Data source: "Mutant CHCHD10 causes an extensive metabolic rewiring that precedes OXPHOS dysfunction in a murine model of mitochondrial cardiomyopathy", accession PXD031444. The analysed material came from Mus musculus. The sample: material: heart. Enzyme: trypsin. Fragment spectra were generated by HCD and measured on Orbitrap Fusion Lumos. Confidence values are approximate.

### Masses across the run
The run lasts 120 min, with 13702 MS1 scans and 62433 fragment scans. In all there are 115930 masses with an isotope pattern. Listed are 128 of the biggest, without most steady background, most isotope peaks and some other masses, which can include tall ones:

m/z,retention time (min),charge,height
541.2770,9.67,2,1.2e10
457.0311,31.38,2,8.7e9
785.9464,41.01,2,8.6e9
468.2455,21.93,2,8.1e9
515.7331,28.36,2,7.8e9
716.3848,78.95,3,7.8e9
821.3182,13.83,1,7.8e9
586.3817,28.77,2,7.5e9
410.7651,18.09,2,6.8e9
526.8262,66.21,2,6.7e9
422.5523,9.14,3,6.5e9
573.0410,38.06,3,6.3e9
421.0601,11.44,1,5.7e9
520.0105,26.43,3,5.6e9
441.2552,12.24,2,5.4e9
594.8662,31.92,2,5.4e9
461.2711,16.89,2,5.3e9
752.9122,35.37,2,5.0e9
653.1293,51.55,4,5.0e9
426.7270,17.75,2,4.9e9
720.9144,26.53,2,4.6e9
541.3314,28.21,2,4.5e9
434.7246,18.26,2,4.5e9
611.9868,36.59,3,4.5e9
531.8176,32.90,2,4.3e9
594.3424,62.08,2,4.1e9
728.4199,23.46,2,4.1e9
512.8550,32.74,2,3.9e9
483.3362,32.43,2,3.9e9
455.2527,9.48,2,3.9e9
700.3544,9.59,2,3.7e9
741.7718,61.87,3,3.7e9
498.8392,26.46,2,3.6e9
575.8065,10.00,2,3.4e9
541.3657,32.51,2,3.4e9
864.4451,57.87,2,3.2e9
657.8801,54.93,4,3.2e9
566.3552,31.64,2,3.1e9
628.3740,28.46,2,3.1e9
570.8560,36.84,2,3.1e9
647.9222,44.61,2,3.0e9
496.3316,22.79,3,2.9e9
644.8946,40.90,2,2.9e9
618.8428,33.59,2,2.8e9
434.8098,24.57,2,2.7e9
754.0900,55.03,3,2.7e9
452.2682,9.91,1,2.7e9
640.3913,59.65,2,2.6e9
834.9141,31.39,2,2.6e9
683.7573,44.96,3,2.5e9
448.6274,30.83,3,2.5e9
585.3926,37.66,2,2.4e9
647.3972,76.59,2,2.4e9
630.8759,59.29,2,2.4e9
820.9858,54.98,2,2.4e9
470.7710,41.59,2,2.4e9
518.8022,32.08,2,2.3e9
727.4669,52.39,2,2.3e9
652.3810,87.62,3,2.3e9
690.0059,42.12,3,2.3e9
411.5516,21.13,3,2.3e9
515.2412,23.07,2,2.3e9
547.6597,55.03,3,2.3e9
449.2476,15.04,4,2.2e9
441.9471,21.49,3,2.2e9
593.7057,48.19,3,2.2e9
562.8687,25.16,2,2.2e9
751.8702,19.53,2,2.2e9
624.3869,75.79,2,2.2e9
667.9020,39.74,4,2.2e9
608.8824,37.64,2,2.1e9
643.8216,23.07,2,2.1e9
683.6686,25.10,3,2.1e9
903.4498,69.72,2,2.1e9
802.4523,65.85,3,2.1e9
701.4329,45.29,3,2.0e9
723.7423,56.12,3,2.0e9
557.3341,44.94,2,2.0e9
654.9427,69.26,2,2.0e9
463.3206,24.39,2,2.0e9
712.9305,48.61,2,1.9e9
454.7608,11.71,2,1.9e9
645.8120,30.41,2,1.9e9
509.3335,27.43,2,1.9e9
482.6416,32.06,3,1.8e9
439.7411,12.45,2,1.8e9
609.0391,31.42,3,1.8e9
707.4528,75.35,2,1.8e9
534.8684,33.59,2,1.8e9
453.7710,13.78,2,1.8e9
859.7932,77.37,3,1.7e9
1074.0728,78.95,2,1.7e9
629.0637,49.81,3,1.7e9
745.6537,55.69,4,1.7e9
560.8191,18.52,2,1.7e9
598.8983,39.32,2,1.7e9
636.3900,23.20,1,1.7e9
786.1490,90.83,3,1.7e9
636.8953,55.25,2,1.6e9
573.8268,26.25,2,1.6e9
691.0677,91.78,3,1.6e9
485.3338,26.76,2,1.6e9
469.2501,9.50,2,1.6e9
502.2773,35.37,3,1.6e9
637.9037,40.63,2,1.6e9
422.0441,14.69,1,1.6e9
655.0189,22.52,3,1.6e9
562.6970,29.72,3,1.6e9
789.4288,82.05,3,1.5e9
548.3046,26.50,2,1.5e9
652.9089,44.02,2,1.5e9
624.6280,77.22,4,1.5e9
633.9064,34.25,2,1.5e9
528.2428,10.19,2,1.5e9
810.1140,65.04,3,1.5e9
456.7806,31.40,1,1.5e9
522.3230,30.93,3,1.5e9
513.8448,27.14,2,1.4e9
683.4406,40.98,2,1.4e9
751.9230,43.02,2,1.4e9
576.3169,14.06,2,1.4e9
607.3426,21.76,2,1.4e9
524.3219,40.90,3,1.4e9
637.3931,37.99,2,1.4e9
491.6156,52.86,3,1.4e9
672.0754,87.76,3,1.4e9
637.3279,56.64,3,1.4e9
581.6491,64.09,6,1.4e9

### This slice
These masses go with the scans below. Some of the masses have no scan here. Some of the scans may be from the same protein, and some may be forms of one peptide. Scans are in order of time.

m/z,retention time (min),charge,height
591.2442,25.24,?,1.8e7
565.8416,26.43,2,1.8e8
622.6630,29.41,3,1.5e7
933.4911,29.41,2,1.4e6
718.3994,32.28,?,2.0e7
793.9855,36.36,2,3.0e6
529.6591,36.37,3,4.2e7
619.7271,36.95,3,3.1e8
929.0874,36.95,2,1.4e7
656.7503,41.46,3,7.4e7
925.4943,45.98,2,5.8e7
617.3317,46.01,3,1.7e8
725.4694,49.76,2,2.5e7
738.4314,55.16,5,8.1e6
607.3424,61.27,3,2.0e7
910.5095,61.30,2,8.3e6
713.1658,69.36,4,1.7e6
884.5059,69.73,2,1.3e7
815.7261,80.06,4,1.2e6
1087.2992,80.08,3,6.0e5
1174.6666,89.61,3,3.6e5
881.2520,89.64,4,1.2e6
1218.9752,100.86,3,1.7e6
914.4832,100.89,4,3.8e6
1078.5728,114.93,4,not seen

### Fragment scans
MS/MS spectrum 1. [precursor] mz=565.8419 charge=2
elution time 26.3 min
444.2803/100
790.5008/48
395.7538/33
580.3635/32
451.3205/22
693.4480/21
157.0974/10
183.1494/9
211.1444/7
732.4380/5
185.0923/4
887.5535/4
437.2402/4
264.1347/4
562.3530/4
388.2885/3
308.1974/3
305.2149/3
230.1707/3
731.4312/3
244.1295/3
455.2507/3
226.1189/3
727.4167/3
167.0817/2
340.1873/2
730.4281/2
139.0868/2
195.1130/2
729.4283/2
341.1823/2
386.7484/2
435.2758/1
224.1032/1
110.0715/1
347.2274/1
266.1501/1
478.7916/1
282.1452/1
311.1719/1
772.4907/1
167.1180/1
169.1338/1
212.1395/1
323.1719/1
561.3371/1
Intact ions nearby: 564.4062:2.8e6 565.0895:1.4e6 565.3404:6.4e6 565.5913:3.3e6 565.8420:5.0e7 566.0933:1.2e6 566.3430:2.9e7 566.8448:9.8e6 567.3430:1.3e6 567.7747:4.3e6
Rank 1: VGSPPLEK(tmtpro) - secure
Protein: Trifunctional enzyme subunit beta, mitochondrial (Hadhb, Q99JY0)
Fragment matches: 451.3205 y1+, 580.3635 y2+, 693.4480 y3+, 790.5008 y4+, 395.7538 y4++, 887.5535 y5+, 444.2803 y5++, 157.0974 b2+, 244.1295 b3+, 341.1823 b4+, 562.3530 y2-H2O+, 772.4907 y4-H2O+, 386.7484 y4-H2O++, 435.2758 y5-H2O++, 478.7916 y6-H2O++, 139.0868 b2-H2O+, 226.1189 b3-H2O+, 323.1719 b4-H2O+, 167.0817 int. SP-H2O, 167.1180 int. PP-CO, 183.1494 int. PL-CO, 185.0923 int. SP, 195.1130 int. PP, 211.1444 int. PL, 264.1347 int. SPP-H2O, 282.1452 int. SPP, 308.1974 int. PPL, 340.1873 int. PLE, 437.2402 int. PPLE, 305.2149 intact tag

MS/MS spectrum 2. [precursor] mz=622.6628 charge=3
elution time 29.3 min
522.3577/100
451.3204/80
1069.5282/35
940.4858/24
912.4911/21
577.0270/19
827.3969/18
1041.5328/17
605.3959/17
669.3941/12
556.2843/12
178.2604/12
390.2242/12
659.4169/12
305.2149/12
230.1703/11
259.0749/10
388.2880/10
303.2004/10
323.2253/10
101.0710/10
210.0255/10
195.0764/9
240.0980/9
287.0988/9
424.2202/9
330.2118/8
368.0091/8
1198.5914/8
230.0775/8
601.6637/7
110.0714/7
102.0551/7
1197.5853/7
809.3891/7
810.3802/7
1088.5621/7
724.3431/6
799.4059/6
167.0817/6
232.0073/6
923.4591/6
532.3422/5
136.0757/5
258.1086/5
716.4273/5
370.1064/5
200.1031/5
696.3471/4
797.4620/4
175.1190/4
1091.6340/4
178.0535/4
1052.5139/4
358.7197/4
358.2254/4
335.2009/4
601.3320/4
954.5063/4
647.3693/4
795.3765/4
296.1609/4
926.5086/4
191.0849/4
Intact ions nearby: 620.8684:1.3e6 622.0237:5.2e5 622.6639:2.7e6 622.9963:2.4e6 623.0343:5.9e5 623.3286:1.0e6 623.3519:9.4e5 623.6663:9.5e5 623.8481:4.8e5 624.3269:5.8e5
Rank 1: DNGIRPSSLEQM(ox)AK(tmtpro) - secure
Protein: Trifunctional enzyme subunit beta, mitochondrial (Hadhb, Q99JY0)
Fragment matches: 451.3204 y1+, 522.3577 y2+, 669.3941 y3+, 335.2009 y3++, 230.0775 b2+, 287.0988 b3+, 556.2843 b5+, 827.3969 b8+, 940.4858 b9+, 1069.5282 b10+, 1197.5853 b11+, 605.3959 y3-CH4SO+, 303.2004 y3-CH4SO++, 809.3891 b8-H2O+, 810.3802 b8-NH3+, 923.4591 b9-NH3+, 799.4059 a8+, 912.4911 a9+, 1041.5328 a10+, 601.3320 p-CH4SO+++, 240.0980 int. EQ-H2O, 258.1086 int. EQ, 101.0710 immonium Q, 102.0551 immonium E, 305.2149 intact tag, 601.6637 p-CH4SO+++ iso1, 1198.5914 b11+ iso1

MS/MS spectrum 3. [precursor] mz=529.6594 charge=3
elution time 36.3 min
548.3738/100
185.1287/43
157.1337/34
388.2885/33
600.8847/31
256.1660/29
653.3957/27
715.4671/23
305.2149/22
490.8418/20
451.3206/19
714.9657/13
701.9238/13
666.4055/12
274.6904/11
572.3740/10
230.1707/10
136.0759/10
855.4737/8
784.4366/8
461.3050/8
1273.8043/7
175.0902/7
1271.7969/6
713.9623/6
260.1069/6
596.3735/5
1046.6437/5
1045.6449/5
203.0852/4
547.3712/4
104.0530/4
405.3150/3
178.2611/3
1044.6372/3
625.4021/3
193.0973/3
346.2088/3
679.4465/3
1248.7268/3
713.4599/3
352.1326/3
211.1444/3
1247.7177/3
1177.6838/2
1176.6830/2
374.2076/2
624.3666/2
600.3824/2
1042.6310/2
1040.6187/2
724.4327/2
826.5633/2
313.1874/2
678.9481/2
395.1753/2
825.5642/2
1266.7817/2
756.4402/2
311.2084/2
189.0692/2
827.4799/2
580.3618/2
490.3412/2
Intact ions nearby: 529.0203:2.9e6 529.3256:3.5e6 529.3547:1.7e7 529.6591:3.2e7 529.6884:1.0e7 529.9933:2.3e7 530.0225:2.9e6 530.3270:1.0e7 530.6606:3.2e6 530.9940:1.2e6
Rank 1: ALAMGYK(tmtpro)PK(tmtpro) - secure
Protein: Trifunctional enzyme subunit beta, mitochondrial (Hadhb, Q99JY0)
Fragment matches: 451.3206 y1+, 548.3738 y2+, 274.6904 y2++, 490.8418 y3++, 572.3740 y4++, 600.8847 y5++, 666.4055 y6++, 701.9238 y7++, 185.1287 b2+, 256.1660 b3+, 157.1337 a2+, 175.0902 int. AM-CO, 189.0692 int. MG, 203.0852 int. AM, 260.1069 int. AMG, 352.1326 int. MGY, 596.3735 int. YK(tmtpro), 653.3957 int. GYK(tmtpro), 784.4366 int. MGYK(tmtpro), 104.0530 immonium M, 136.0759 immonium Y, 305.2149 intact tag

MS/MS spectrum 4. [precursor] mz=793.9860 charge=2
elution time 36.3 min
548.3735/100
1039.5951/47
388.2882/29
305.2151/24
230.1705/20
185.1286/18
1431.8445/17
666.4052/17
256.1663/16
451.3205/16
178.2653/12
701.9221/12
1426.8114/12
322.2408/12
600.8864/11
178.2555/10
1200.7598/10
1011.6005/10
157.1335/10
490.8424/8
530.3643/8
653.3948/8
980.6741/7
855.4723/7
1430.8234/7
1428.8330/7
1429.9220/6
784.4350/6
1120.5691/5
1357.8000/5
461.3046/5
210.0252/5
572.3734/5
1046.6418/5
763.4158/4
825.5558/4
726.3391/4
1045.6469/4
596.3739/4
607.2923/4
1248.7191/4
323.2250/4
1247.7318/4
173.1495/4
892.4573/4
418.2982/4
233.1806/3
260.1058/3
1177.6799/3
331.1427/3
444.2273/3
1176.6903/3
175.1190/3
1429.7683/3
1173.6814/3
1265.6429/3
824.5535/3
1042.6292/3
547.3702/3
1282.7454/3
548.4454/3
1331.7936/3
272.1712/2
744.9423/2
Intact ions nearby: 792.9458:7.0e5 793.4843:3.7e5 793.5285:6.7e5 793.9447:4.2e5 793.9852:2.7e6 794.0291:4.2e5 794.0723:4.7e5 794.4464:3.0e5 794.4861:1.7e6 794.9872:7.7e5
Same neutral mass as scan 3, in a different charge state and at about the same time. Recurring here: that scan's b2+, b3+, y1+, y2+, y4++, y5++, y6++ and y7++.
Rank 1: ALAMGYK(tmtpro)PK(tmtpro) - secure
Protein: Trifunctional enzyme subunit beta, mitochondrial (Hadhb, Q99JY0)
Fragment matches: 451.3205 y1+, 548.3735 y2+, 980.6741 y3+, 572.3734 y4++, 1200.7598 y5+, 600.8864 y5++, 1331.7936 y6+, 666.4052 y6++, 701.9221 y7++, 185.1286 b2+, 256.1663 b3+, 444.2273 b5+, 607.2923 b6+, 1039.5951 b7+, 530.3643 y2-H2O+, 157.1335 a2+, 1011.6005 a7+, 260.1058 int. AMG, 596.3739 int. YK(tmtpro), 653.3948 int. GYK(tmtpro), 784.4350 int. MGYK(tmtpro), 305.2151 intact tag

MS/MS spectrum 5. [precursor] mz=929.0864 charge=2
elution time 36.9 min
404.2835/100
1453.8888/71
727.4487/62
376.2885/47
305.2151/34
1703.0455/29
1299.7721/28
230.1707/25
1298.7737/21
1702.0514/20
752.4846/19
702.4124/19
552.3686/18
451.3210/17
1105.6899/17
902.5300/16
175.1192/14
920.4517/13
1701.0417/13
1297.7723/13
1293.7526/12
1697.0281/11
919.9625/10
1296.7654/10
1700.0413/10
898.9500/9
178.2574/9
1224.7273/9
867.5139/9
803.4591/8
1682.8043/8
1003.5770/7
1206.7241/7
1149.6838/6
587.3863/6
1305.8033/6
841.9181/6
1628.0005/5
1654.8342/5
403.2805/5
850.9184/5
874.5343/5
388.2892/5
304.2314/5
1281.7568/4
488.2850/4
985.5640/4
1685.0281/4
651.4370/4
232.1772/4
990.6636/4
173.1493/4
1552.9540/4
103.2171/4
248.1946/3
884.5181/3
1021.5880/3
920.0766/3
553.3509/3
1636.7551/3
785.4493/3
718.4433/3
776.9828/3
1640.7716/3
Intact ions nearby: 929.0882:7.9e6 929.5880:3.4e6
Rank 1: (tmtpro)-VPGK(tmtpro)DTVTK(tmtpro) - secure
Protein: Trifunctional enzyme subunit beta, mitochondrial (Hadhb, Q99JY0)
Fragment matches: 451.3210 y1+, 552.3686 y2+, 651.4370 y3+, 752.4846 y4+, 867.5139 y5+, 1453.8888 y8+, 727.4487 y8++, 404.2835 b1+, 990.6636 b4+, 1105.6899 b5+, 553.3509 b5++, 1305.8033 b7+, 718.4433 y8-H2O++, 376.2885 a1+, 920.0766 p-H2O++, 587.3863 int. PGK(tmtpro), 702.4124 int. PGK(tmtpro)D, 803.4591 int. PGK(tmtpro)DT, 902.5300 int. PGK(tmtpro)DTV, 305.2151 intact tag

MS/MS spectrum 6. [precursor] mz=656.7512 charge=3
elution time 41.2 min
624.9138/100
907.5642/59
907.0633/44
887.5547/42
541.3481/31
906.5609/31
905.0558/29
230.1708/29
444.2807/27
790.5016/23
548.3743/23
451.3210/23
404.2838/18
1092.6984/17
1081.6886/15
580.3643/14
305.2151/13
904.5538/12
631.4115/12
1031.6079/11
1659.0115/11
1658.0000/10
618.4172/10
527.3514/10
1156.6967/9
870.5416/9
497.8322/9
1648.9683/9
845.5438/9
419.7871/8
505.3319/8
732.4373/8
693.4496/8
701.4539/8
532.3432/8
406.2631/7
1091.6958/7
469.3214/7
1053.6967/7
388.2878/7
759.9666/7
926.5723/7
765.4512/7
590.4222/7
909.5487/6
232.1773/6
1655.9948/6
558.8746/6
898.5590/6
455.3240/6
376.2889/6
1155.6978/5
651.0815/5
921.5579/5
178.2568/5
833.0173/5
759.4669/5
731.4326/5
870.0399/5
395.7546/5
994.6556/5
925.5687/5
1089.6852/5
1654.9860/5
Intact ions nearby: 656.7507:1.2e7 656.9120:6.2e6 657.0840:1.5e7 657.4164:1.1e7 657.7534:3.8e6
Relative to scan 1, this peptide measures about 837.56 Da heavier. The peaks in common include that scan's y1+, y2+, y3+, y4+, y4++, y5+ and y5++. Moved by the same mass: that scan's b2+ to 994.6556 (b4+ here), b3+ to 1081.6886 (b5+ here).
Rank 1: (tmtpro)-TK(tmtpro)VGSPPLEK(tmtpro) - secure
Protein: Trifunctional enzyme subunit beta, mitochondrial (Hadhb, Q99JY0)
Fragment matches: 451.3210 y1+, 580.3643 y2+, 693.4496 y3+, 790.5016 y4+, 395.7546 y4++, 887.5547 y5+, 444.2807 y5++, 1031.6079 y7+, 406.2631 b1+, 419.7871 b2++, 469.3214 b3++, 994.6556 b4+, 497.8322 b4++, 1081.6886 b5+, 541.3481 b5++, 759.4669 b9++, 532.3432 b5-H2O++, 1053.6967 a5+, 651.0815 p-NH3+++, 305.2151 intact tag, 759.9666 b9++ iso1

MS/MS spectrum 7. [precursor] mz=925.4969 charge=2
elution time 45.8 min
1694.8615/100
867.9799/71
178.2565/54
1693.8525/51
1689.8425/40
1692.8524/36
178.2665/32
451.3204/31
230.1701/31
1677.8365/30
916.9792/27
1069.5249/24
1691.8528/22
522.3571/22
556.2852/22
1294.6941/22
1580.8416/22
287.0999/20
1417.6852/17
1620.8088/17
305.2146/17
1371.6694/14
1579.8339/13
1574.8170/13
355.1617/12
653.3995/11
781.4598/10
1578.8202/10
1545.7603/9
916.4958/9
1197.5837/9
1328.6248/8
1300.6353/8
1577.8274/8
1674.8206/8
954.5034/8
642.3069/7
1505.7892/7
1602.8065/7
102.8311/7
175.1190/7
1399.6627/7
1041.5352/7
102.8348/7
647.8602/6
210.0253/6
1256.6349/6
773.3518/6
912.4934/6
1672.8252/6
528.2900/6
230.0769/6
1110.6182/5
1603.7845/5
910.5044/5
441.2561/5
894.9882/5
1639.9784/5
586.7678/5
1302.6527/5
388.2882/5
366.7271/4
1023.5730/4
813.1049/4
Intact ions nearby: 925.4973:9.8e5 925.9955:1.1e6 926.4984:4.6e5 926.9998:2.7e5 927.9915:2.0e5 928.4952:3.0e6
Relative to scan 2, the neutral mass is about 15.99 Da lighter. The peaks in common include that scan's b2+, b3+, b5+, b10+, b11+, y1+ and y2+. Moved by the same mass: scan 2's y3+ to 653.3995.
Rank 1: DNGIRPSSLEQMAK(tmtpro) - secure
Protein: Trifunctional enzyme subunit beta, mitochondrial (Hadhb, Q99JY0)
Fragment matches: 451.3204 y1+, 522.3571 y2+, 653.3995 y3+, 781.4598 y4+, 910.5044 y5+, 1023.5730 y6+, 1110.6182 y7+, 1294.6941 y9+, 647.8602 y9++, 867.9799 y13++, 230.0769 b2+, 287.0999 b3+, 556.2852 b5+, 1069.5249 b10+, 1197.5837 b11+, 1328.6248 b12+, 1399.6627 b13+, 528.2900 a5+, 1041.5352 a10+, 1300.6353 a12+, 1371.6694 a13+, 916.4958 p-H2O++, 916.9792 p-NH3++, 441.2561 int. NGIR, 642.3069 int. PSSLEQ, 305.2146 intact tag

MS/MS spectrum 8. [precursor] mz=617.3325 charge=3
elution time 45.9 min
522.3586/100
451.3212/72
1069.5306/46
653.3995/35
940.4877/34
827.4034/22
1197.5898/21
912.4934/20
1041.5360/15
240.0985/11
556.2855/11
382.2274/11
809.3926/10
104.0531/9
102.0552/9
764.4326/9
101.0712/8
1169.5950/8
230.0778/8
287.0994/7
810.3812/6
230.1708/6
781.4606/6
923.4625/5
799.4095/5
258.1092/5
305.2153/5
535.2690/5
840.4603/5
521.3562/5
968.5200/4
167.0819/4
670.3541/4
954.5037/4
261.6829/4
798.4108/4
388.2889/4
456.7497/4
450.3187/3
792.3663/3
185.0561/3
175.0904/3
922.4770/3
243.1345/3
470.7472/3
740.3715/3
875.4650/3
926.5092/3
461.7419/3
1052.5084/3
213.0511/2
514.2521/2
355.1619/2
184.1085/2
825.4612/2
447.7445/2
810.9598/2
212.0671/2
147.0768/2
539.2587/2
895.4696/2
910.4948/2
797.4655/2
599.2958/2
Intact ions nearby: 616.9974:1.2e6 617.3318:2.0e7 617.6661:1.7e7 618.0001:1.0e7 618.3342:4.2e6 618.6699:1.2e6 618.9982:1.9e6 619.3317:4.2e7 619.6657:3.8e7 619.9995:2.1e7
The same neutral mass as scan 7, at another charge and at about the same time. Shared peaks include that scan's b5+, b10+, b11+, y1+, y2+, y3+, y4+ and y5+.
Rank 1: DNGIRPSSLEQMAK(tmtpro) - secure
Protein: Trifunctional enzyme subunit beta, mitochondrial (Hadhb, Q99JY0)
Fragment matches: 451.3212 y1+, 522.3586 y2+, 261.6829 y2++, 653.3995 y3+, 781.4606 y4+, 910.4948 y5+, 810.9598 y12++, 230.0778 b2+, 287.0994 b3+, 556.2855 b5+, 740.3715 b7+, 827.4034 b8+, 940.4877 b9+, 470.7472 b9++, 1069.5306 b10+, 535.2690 b10++, 1197.5898 b11+, 599.2958 b11++, 764.4326 y4-NH3+, 212.0671 b2-H2O+, 213.0511 b2-NH3+, 539.2587 b5-NH3+, 809.3926 b8-H2O+, 810.3812 b8-NH3+, 922.4770 b9-H2O+, 923.4625 b9-NH3+, 461.7419 b9-H2O++, 1052.5084 b10-NH3+, 799.4095 a8+, 912.4934 a9+, 1041.5360 a10+, 1169.5950 a11+, 240.0985 int. EQ-H2O, 243.1345 int. LE, 258.1092 int. EQ, 514.2521 int. PSSLE, 101.0712 immonium Q, 102.0552 immonium E, 104.0531 immonium M, 305.2153 intact tag

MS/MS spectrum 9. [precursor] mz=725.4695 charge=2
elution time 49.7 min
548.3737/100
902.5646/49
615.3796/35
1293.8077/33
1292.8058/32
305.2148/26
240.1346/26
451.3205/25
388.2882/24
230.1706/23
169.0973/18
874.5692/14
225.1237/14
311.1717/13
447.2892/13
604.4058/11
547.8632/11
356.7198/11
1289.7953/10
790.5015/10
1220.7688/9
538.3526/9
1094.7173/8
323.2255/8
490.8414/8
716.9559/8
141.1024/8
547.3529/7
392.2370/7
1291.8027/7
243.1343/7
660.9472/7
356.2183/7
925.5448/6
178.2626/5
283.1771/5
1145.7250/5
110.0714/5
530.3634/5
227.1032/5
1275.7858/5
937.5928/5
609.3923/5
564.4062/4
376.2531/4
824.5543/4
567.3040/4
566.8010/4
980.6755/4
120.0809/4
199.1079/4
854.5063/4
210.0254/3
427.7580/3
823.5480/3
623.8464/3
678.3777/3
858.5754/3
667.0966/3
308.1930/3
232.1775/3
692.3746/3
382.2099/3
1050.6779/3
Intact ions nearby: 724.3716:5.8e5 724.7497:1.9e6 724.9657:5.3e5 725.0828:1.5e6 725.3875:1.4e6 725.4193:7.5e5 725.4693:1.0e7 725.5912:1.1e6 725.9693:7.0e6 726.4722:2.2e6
Rank 1: (ac)-SLLNK(tmtpro)PK(tmtpro) - secure
Protein: Small nuclear ribonucleoprotein Sm D2 (Snrpd2, P62317)
Fragment matches: 451.3205 y1+, 548.3737 y2+, 980.6755 y3+, 1094.7173 y4+, 547.8632 y4++, 604.4058 y5++, 660.9472 y6++, 243.1343 b2+, 356.2183 b3+, 902.5646 b5+, 530.3634 y2-H2O+, 225.1237 b2-H2O+, 874.5692 a5+, 716.9559 p-NH3++, 305.2148 intact tag

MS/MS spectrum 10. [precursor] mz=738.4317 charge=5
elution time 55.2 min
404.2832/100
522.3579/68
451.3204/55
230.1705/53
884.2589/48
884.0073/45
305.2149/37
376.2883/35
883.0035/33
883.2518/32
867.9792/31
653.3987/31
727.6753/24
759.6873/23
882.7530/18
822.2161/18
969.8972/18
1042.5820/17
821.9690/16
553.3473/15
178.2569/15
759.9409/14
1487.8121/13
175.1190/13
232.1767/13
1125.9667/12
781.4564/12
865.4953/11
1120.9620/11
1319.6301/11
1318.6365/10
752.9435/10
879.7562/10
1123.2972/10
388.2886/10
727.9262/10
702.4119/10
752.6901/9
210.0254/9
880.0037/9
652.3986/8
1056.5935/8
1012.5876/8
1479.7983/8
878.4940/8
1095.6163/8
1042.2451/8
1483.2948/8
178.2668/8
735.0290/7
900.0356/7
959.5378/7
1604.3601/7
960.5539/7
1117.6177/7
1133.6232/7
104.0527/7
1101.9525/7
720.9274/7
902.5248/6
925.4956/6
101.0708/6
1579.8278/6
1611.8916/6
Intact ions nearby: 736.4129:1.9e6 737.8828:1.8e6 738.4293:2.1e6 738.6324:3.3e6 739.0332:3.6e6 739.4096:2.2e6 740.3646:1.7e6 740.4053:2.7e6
Against scan 5, the neutral mass is about 1830.96 Da heavier. Recurring here: scan 5's b1+, b5++ and y1+.
Rank 1: (tmtpro)-VPGK(tmtpro)DTVTK(tmtpro)DNGIRPSSLEQMAK(tmtpro) - probable
Protein: Trifunctional enzyme subunit beta, mitochondrial (Hadhb, Q99JY0)
Fragment matches: 451.3204 y1+, 522.3579 y2+, 653.3987 y3+, 781.4564 y4+, 867.9792 y13++, 925.4956 y14++, 1095.6163 y22+++, 404.2832 b1+, 553.3473 b5++, 969.8972 b19+++, 1012.5876 b20+++, 376.2883 a1+, 735.0290 p-NH3^5, 702.4119 int. PGK(tmtpro)D, 902.5248 int. PGK(tmtpro)DTV, 101.0708 immonium Q, 104.0527 immonium M, 305.2149 intact tag

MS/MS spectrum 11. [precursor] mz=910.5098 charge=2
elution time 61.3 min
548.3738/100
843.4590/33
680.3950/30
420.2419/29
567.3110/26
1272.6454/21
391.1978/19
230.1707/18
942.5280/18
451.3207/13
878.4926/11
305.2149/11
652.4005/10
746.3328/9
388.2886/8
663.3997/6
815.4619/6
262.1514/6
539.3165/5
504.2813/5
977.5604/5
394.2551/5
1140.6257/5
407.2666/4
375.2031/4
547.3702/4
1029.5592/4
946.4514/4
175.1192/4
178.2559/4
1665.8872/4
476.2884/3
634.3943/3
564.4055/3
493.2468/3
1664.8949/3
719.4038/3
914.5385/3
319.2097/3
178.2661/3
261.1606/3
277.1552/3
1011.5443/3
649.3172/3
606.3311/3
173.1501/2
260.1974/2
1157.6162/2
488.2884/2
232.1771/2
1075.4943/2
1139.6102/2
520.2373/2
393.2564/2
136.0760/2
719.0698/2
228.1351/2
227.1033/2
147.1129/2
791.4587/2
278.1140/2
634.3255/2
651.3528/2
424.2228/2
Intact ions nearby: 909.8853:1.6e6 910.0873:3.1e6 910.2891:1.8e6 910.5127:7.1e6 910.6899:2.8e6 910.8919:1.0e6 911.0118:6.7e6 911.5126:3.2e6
Rank 1: (tmtpro)-DFIYVSQDPK(tmtpro) - secure
Protein: Trifunctional enzyme subunit beta, mitochondrial (Hadhb, Q99JY0)
Fragment matches: 451.3207 y1+, 548.3738 y2+, 663.3997 y3+, 791.4587 y4+, 878.4926 y5+, 977.5604 y6+, 1140.6257 y7+, 420.2419 b1+, 567.3110 b2+, 680.3950 b3+, 843.4590 b4+, 942.5280 b5+, 1029.5592 b6+, 1157.6162 b7+, 1272.6454 b8+, 1011.5443 b6-H2O+, 1139.6102 b7-H2O+, 539.3165 a2+, 652.4005 a3+, 815.4619 a4+, 914.5385 a5+, 261.1606 int. FI, 277.1552 int. IY, 424.2228 int. FIY, 136.0760 immonium Y, 305.2149 intact tag

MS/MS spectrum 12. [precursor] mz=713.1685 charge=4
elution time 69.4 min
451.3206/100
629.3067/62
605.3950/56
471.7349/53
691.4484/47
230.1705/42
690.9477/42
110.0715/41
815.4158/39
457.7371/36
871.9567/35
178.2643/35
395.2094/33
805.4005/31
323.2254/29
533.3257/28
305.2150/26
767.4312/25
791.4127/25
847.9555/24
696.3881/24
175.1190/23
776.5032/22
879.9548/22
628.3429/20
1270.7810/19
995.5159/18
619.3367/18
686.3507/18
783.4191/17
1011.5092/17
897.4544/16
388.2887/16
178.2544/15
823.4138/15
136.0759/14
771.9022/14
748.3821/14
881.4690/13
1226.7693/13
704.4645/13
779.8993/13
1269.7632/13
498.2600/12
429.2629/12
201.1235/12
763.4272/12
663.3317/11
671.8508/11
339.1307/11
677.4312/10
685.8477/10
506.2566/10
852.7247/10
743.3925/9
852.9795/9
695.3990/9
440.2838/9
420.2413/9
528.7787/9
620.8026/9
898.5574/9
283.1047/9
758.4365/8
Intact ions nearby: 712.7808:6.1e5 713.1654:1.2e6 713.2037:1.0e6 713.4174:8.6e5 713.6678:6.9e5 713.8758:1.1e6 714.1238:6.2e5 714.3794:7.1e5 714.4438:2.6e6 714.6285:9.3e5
Rank 1: (tmtpro)-AQDEGHLSDIVPFK(tmtpro)VPGK(tmtpro) - secure
Protein: Trifunctional enzyme subunit beta, mitochondrial (Hadhb, Q99JY0)
Fragment matches: 451.3206 y1+, 605.3950 y3+, 704.4645 y4+, 690.9477 y7++, 619.3367 b3+, 748.3821 b4+, 805.4005 b5+, 471.7349 b6++, 629.3067 b9++, 685.8477 b10++, 677.4312 int. PFK(tmtpro), 776.5032 int. VPFK(tmtpro), 110.0715 immonium H, 305.2150 intact tag, 691.4484 y7++ iso1

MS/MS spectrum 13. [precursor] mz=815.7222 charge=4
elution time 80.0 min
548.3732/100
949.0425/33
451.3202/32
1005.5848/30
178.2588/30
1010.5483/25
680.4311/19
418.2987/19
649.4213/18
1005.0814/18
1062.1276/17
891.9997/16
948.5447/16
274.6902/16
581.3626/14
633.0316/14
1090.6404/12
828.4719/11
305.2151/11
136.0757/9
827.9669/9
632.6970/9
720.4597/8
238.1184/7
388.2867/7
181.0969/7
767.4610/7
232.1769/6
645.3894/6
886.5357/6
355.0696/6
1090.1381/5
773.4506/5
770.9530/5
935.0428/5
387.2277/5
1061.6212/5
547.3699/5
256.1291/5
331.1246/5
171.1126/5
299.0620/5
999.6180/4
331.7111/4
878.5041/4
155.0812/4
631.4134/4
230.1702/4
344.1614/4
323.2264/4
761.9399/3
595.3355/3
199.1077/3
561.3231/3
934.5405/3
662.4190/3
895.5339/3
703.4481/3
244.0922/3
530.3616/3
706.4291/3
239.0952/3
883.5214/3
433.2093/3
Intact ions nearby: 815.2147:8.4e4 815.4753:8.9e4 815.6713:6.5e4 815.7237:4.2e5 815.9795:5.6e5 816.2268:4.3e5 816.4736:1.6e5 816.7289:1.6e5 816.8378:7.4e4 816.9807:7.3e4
Rank 1: (tmtpro)-IYVSQDPK(tmtpro)DQLLLGPTYATPK(tmtpro) - secure
Protein: Trifunctional enzyme subunit beta, mitochondrial (Hadhb, Q99JY0)
Fragment matches: 451.3202 y1+, 548.3732 y2+, 274.6902 y2++, 649.4213 y3+, 720.4597 y4+, 883.5214 y5+, 418.2987 b1+, 581.3626 b2+, 680.4311 b3+, 767.4610 b4+, 1010.5483 b6+, 827.9669 b9++, 891.9997 b10++, 948.5447 b11++, 1005.0814 b12++, 1061.6212 b13++, 1090.1381 b14++, 530.3616 y2-H2O+, 631.4134 y3-H2O+, 662.4190 b3-H2O+, 761.9399 b8-NH3++, 155.0812 int. GP, 171.1126 int. LG, 181.0969 int. PT-H2O, 199.1077 int. PT, 238.1184 int. GPT-H2O, 244.0922 int. QD, 256.1291 int. GPT, 331.1246 int. SQD, 433.2093 int. PTYA, 645.3894 int. DPK(tmtpro), 773.4506 int. QDPK(tmtpro), 886.5357 int. PK(tmtpro)DQL, 999.6180 int. PK(tmtpro)DQLL, 136.0757 immonium Y, 305.2151 intact tag, 828.4719 b9++ iso1, 949.0425 b11++ iso1, 1005.5848 b12++ iso1, 1090.6404 b14++ iso1

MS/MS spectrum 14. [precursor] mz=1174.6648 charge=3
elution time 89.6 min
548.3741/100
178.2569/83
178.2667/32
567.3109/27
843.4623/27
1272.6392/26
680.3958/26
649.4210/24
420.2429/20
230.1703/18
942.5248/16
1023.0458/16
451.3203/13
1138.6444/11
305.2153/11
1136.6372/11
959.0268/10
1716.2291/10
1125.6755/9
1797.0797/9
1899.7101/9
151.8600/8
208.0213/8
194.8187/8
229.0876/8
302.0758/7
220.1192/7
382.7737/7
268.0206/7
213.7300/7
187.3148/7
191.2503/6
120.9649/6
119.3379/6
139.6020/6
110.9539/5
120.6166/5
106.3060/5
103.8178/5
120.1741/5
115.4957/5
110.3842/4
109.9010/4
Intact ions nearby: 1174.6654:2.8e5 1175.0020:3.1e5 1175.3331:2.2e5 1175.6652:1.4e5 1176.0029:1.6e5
Against scan 13, the neutral mass is about 262.11 Da heavier. The peaks in common include scan 13's y1+, y2+ and y3+. Moved by the same mass, divided by the ion's charge: that scan's b1+ to 680.3958 (b3+ here), b2+ to 843.4623 (b4+ here), b3+ to 942.5248 (b5+ here), b6+ to 1272.6392 (b8+ here), b9++ to 959.0268 (b11++ here).
Rank 1: (tmtpro)-DFIYVSQDPK(tmtpro)DQLLLGPTYATPK(tmtpro) - secure
Protein: Trifunctional enzyme subunit beta, mitochondrial (Hadhb, Q99JY0)
Fragment matches: 451.3203 y1+, 548.3741 y2+, 649.4210 y3+, 1138.6444 y8+, 1125.6755 y15++, 420.2429 b1+, 567.3109 b2+, 680.3958 b3+, 843.4623 b4+, 942.5248 b5+, 1272.6392 b8+, 959.0268 b11++, 1023.0458 b12++, 305.2153 intact tag

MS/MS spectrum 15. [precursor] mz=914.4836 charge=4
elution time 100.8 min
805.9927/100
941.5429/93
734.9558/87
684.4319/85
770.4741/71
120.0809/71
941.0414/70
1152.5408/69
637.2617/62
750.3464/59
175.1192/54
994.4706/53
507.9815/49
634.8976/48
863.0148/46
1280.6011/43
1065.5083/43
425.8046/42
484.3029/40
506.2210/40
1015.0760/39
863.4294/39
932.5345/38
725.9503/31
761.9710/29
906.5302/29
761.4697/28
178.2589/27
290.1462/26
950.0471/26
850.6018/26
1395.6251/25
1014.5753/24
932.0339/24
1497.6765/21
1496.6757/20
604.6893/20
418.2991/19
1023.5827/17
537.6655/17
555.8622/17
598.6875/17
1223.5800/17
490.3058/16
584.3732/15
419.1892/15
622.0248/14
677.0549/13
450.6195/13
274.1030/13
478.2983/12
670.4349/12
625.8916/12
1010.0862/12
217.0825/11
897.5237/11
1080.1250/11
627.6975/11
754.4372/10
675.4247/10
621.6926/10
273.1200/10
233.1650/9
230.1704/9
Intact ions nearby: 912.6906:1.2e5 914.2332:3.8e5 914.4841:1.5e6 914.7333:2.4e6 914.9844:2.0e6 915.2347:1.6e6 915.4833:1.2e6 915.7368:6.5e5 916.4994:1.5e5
Rank 1: (tmtpro)-IK(tmtpro)PYGTVTAANSSFLTDGASAMLIMSEDR - secure
Protein: Trifunctional enzyme subunit beta, mitochondrial (Hadhb, Q99JY0)
Fragment matches: 175.1192 y1+, 290.1462 y2+, 419.1892 y3+, 506.2210 y4+, 637.2617 y5+, 750.3464 y6+, 863.4294 y7+, 994.4706 y8+, 1065.5083 y9+, 1152.5408 y10+, 1223.5800 y11+, 1280.6011 y12+, 1395.6251 y13+, 1496.6757 y14+, 418.2991 b1+, 850.6018 b2+, 425.8046 b2++, 555.8622 b4++, 584.3732 b5++, 634.8976 b6++, 684.4319 b7++, 734.9558 b8++, 770.4741 b9++, 805.9927 b10++, 863.0148 b11++, 906.5302 b12++, 950.0471 b13++, 1023.5827 b14++, 1080.1250 b15++, 273.1200 y2-NH3+, 625.8916 b6-H2O++, 675.4247 b7-H2O++, 725.9503 b8-H2O++, 761.4697 b9-H2O++, 897.5237 b12-H2O++, 941.0414 b13-H2O++, 1014.5753 b14-H2O++, 1015.0760 b14-NH3++, 217.0825 int. TD, 274.1030 int. TDG, 120.0809 immonium F, 761.9710 b9-H2O++ iso1, 941.5429 b13-H2O++ iso1, 1497.6765 y14+ iso1

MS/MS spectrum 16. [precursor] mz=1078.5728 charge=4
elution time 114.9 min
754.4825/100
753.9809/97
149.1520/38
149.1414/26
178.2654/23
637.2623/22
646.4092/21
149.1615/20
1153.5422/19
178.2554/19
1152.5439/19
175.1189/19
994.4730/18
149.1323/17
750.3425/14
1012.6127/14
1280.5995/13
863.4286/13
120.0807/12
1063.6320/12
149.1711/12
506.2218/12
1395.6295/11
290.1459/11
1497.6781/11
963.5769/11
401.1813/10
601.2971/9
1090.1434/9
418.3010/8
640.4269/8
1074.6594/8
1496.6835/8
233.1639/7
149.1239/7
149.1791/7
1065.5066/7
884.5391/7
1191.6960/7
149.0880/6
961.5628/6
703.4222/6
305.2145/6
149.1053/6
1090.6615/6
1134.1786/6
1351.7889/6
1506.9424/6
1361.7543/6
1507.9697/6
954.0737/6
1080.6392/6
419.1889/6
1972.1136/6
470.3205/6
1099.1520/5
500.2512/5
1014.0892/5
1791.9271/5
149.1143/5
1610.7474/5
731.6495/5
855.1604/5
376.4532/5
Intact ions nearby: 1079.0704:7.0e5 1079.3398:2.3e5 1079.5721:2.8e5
Relative to scan 15, this peptide measures about 656.36 Da heavier. Shared peaks include that scan's y6+, y7+, y8+, y9+, y10+, y12+, y13+ and y14+. Shifted by that mass, divided by the ion's charge: scan 15's b2+ to 1506.9424 (b7+ here), b2++ to 753.9809 (b7++ here), b7++ to 1012.6127 (b12++ here), b10++ to 1134.1786 (b15++ here).
Rank 1: (tmtpro)-LK(succ)PAFIK(tmtpro)PYGTVTAANSSFLTDGASAMLIMSEDR - probable
Protein: Trifunctional enzyme subunit beta, mitochondrial (Hadhb, Q99JY0)
Fragment matches: 175.1189 y1+, 290.1459 y2+, 419.1889 y3+, 506.2218 y4+, 637.2623 y5+, 750.3425 y6+, 863.4286 y7+, 994.4730 y8+, 1065.5066 y9+, 1152.5439 y10+, 1280.5995 y12+, 1395.6295 y13+, 1496.6835 y14+, 418.3010 b1+, 646.4092 b2+, 961.5628 b5+, 1074.6594 b6+, 1506.9424 b7+, 753.9809 b7++, 1012.6127 b12++, 1134.1786 b15++, 401.1813 y3-H2O+, 954.0737 b11-H2O++, 1090.1434 b14-NH3++, 120.0807 immonium F, 305.2145 intact tag, 754.4825 b7++ iso1, 1153.5422 y10+ iso1, 1497.6781 y14+ iso1

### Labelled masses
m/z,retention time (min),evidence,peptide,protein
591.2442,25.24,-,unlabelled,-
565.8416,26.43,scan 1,VGSPPLEK(tmtpro),Hadhb
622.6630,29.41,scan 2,DNGIRPSSLEQM(ox)AK(tmtpro),Hadhb
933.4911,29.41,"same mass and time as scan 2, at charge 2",DNGIRPSSLEQM(ox)AK(tmtpro),Hadhb
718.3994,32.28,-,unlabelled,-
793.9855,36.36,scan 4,ALAMGYK(tmtpro)PK(tmtpro),Hadhb
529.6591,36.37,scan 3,ALAMGYK(tmtpro)PK(tmtpro),Hadhb
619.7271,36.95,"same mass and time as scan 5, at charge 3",(tmtpro)-VPGK(tmtpro)DTVTK(tmtpro),Hadhb
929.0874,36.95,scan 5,(tmtpro)-VPGK(tmtpro)DTVTK(tmtpro),Hadhb
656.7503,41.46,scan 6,(tmtpro)-TK(tmtpro)VGSPPLEK(tmtpro),Hadhb
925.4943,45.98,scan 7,DNGIRPSSLEQMAK(tmtpro),Hadhb
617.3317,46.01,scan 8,DNGIRPSSLEQMAK(tmtpro),Hadhb
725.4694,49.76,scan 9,(ac)-SLLNK(tmtpro)PK(tmtpro),Snrpd2
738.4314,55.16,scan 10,(tmtpro)-VPGK(tmtpro)DTVTK(tmtpro)DNGIRPSSLEQMAK(tmtpro),Hadhb
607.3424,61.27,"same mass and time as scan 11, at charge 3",(tmtpro)-DFIYVSQDPK(tmtpro),Hadhb
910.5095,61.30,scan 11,(tmtpro)-DFIYVSQDPK(tmtpro),Hadhb
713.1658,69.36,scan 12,(tmtpro)-AQDEGHLSDIVPFK(tmtpro)VPGK(tmtpro),Hadhb
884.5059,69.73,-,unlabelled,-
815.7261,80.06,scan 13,(tmtpro)-IYVSQDPK(tmtpro)DQLLLGPTYATPK(tmtpro),Hadhb
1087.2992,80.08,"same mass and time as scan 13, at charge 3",(tmtpro)-IYVSQDPK(tmtpro)DQLLLGPTYATPK(tmtpro),Hadhb
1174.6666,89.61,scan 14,(tmtpro)-DFIYVSQDPK(tmtpro)DQLLLGPTYATPK(tmtpro),Hadhb
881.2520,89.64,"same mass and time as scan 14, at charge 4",(tmtpro)-DFIYVSQDPK(tmtpro)DQLLLGPTYATPK(tmtpro),Hadhb
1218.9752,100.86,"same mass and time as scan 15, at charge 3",(tmtpro)-IK(tmtpro)PYGTVTAANSSFLTDGASAMLIMSEDR,Hadhb
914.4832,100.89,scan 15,(tmtpro)-IK(tmtpro)PYGTVTAANSSFLTDGASAMLIMSEDR,Hadhb
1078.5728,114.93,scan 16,(tmtpro)-LK(succ)PAFIK(tmtpro)PYGTVTAANSSFLTDGASAMLIMSEDR,Hadhb

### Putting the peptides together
- Scans 1, 2, 3, 4, 5, 6, 7, 8, 10, 11, 12, 13, 14, 15 and 16: 12 peptides of Trifunctional enzyme subunit beta, mitochondrial (Hadhb, Q99JY0). These scans cover residues 256-335, 340-362 and 408-417 of its 475 residues.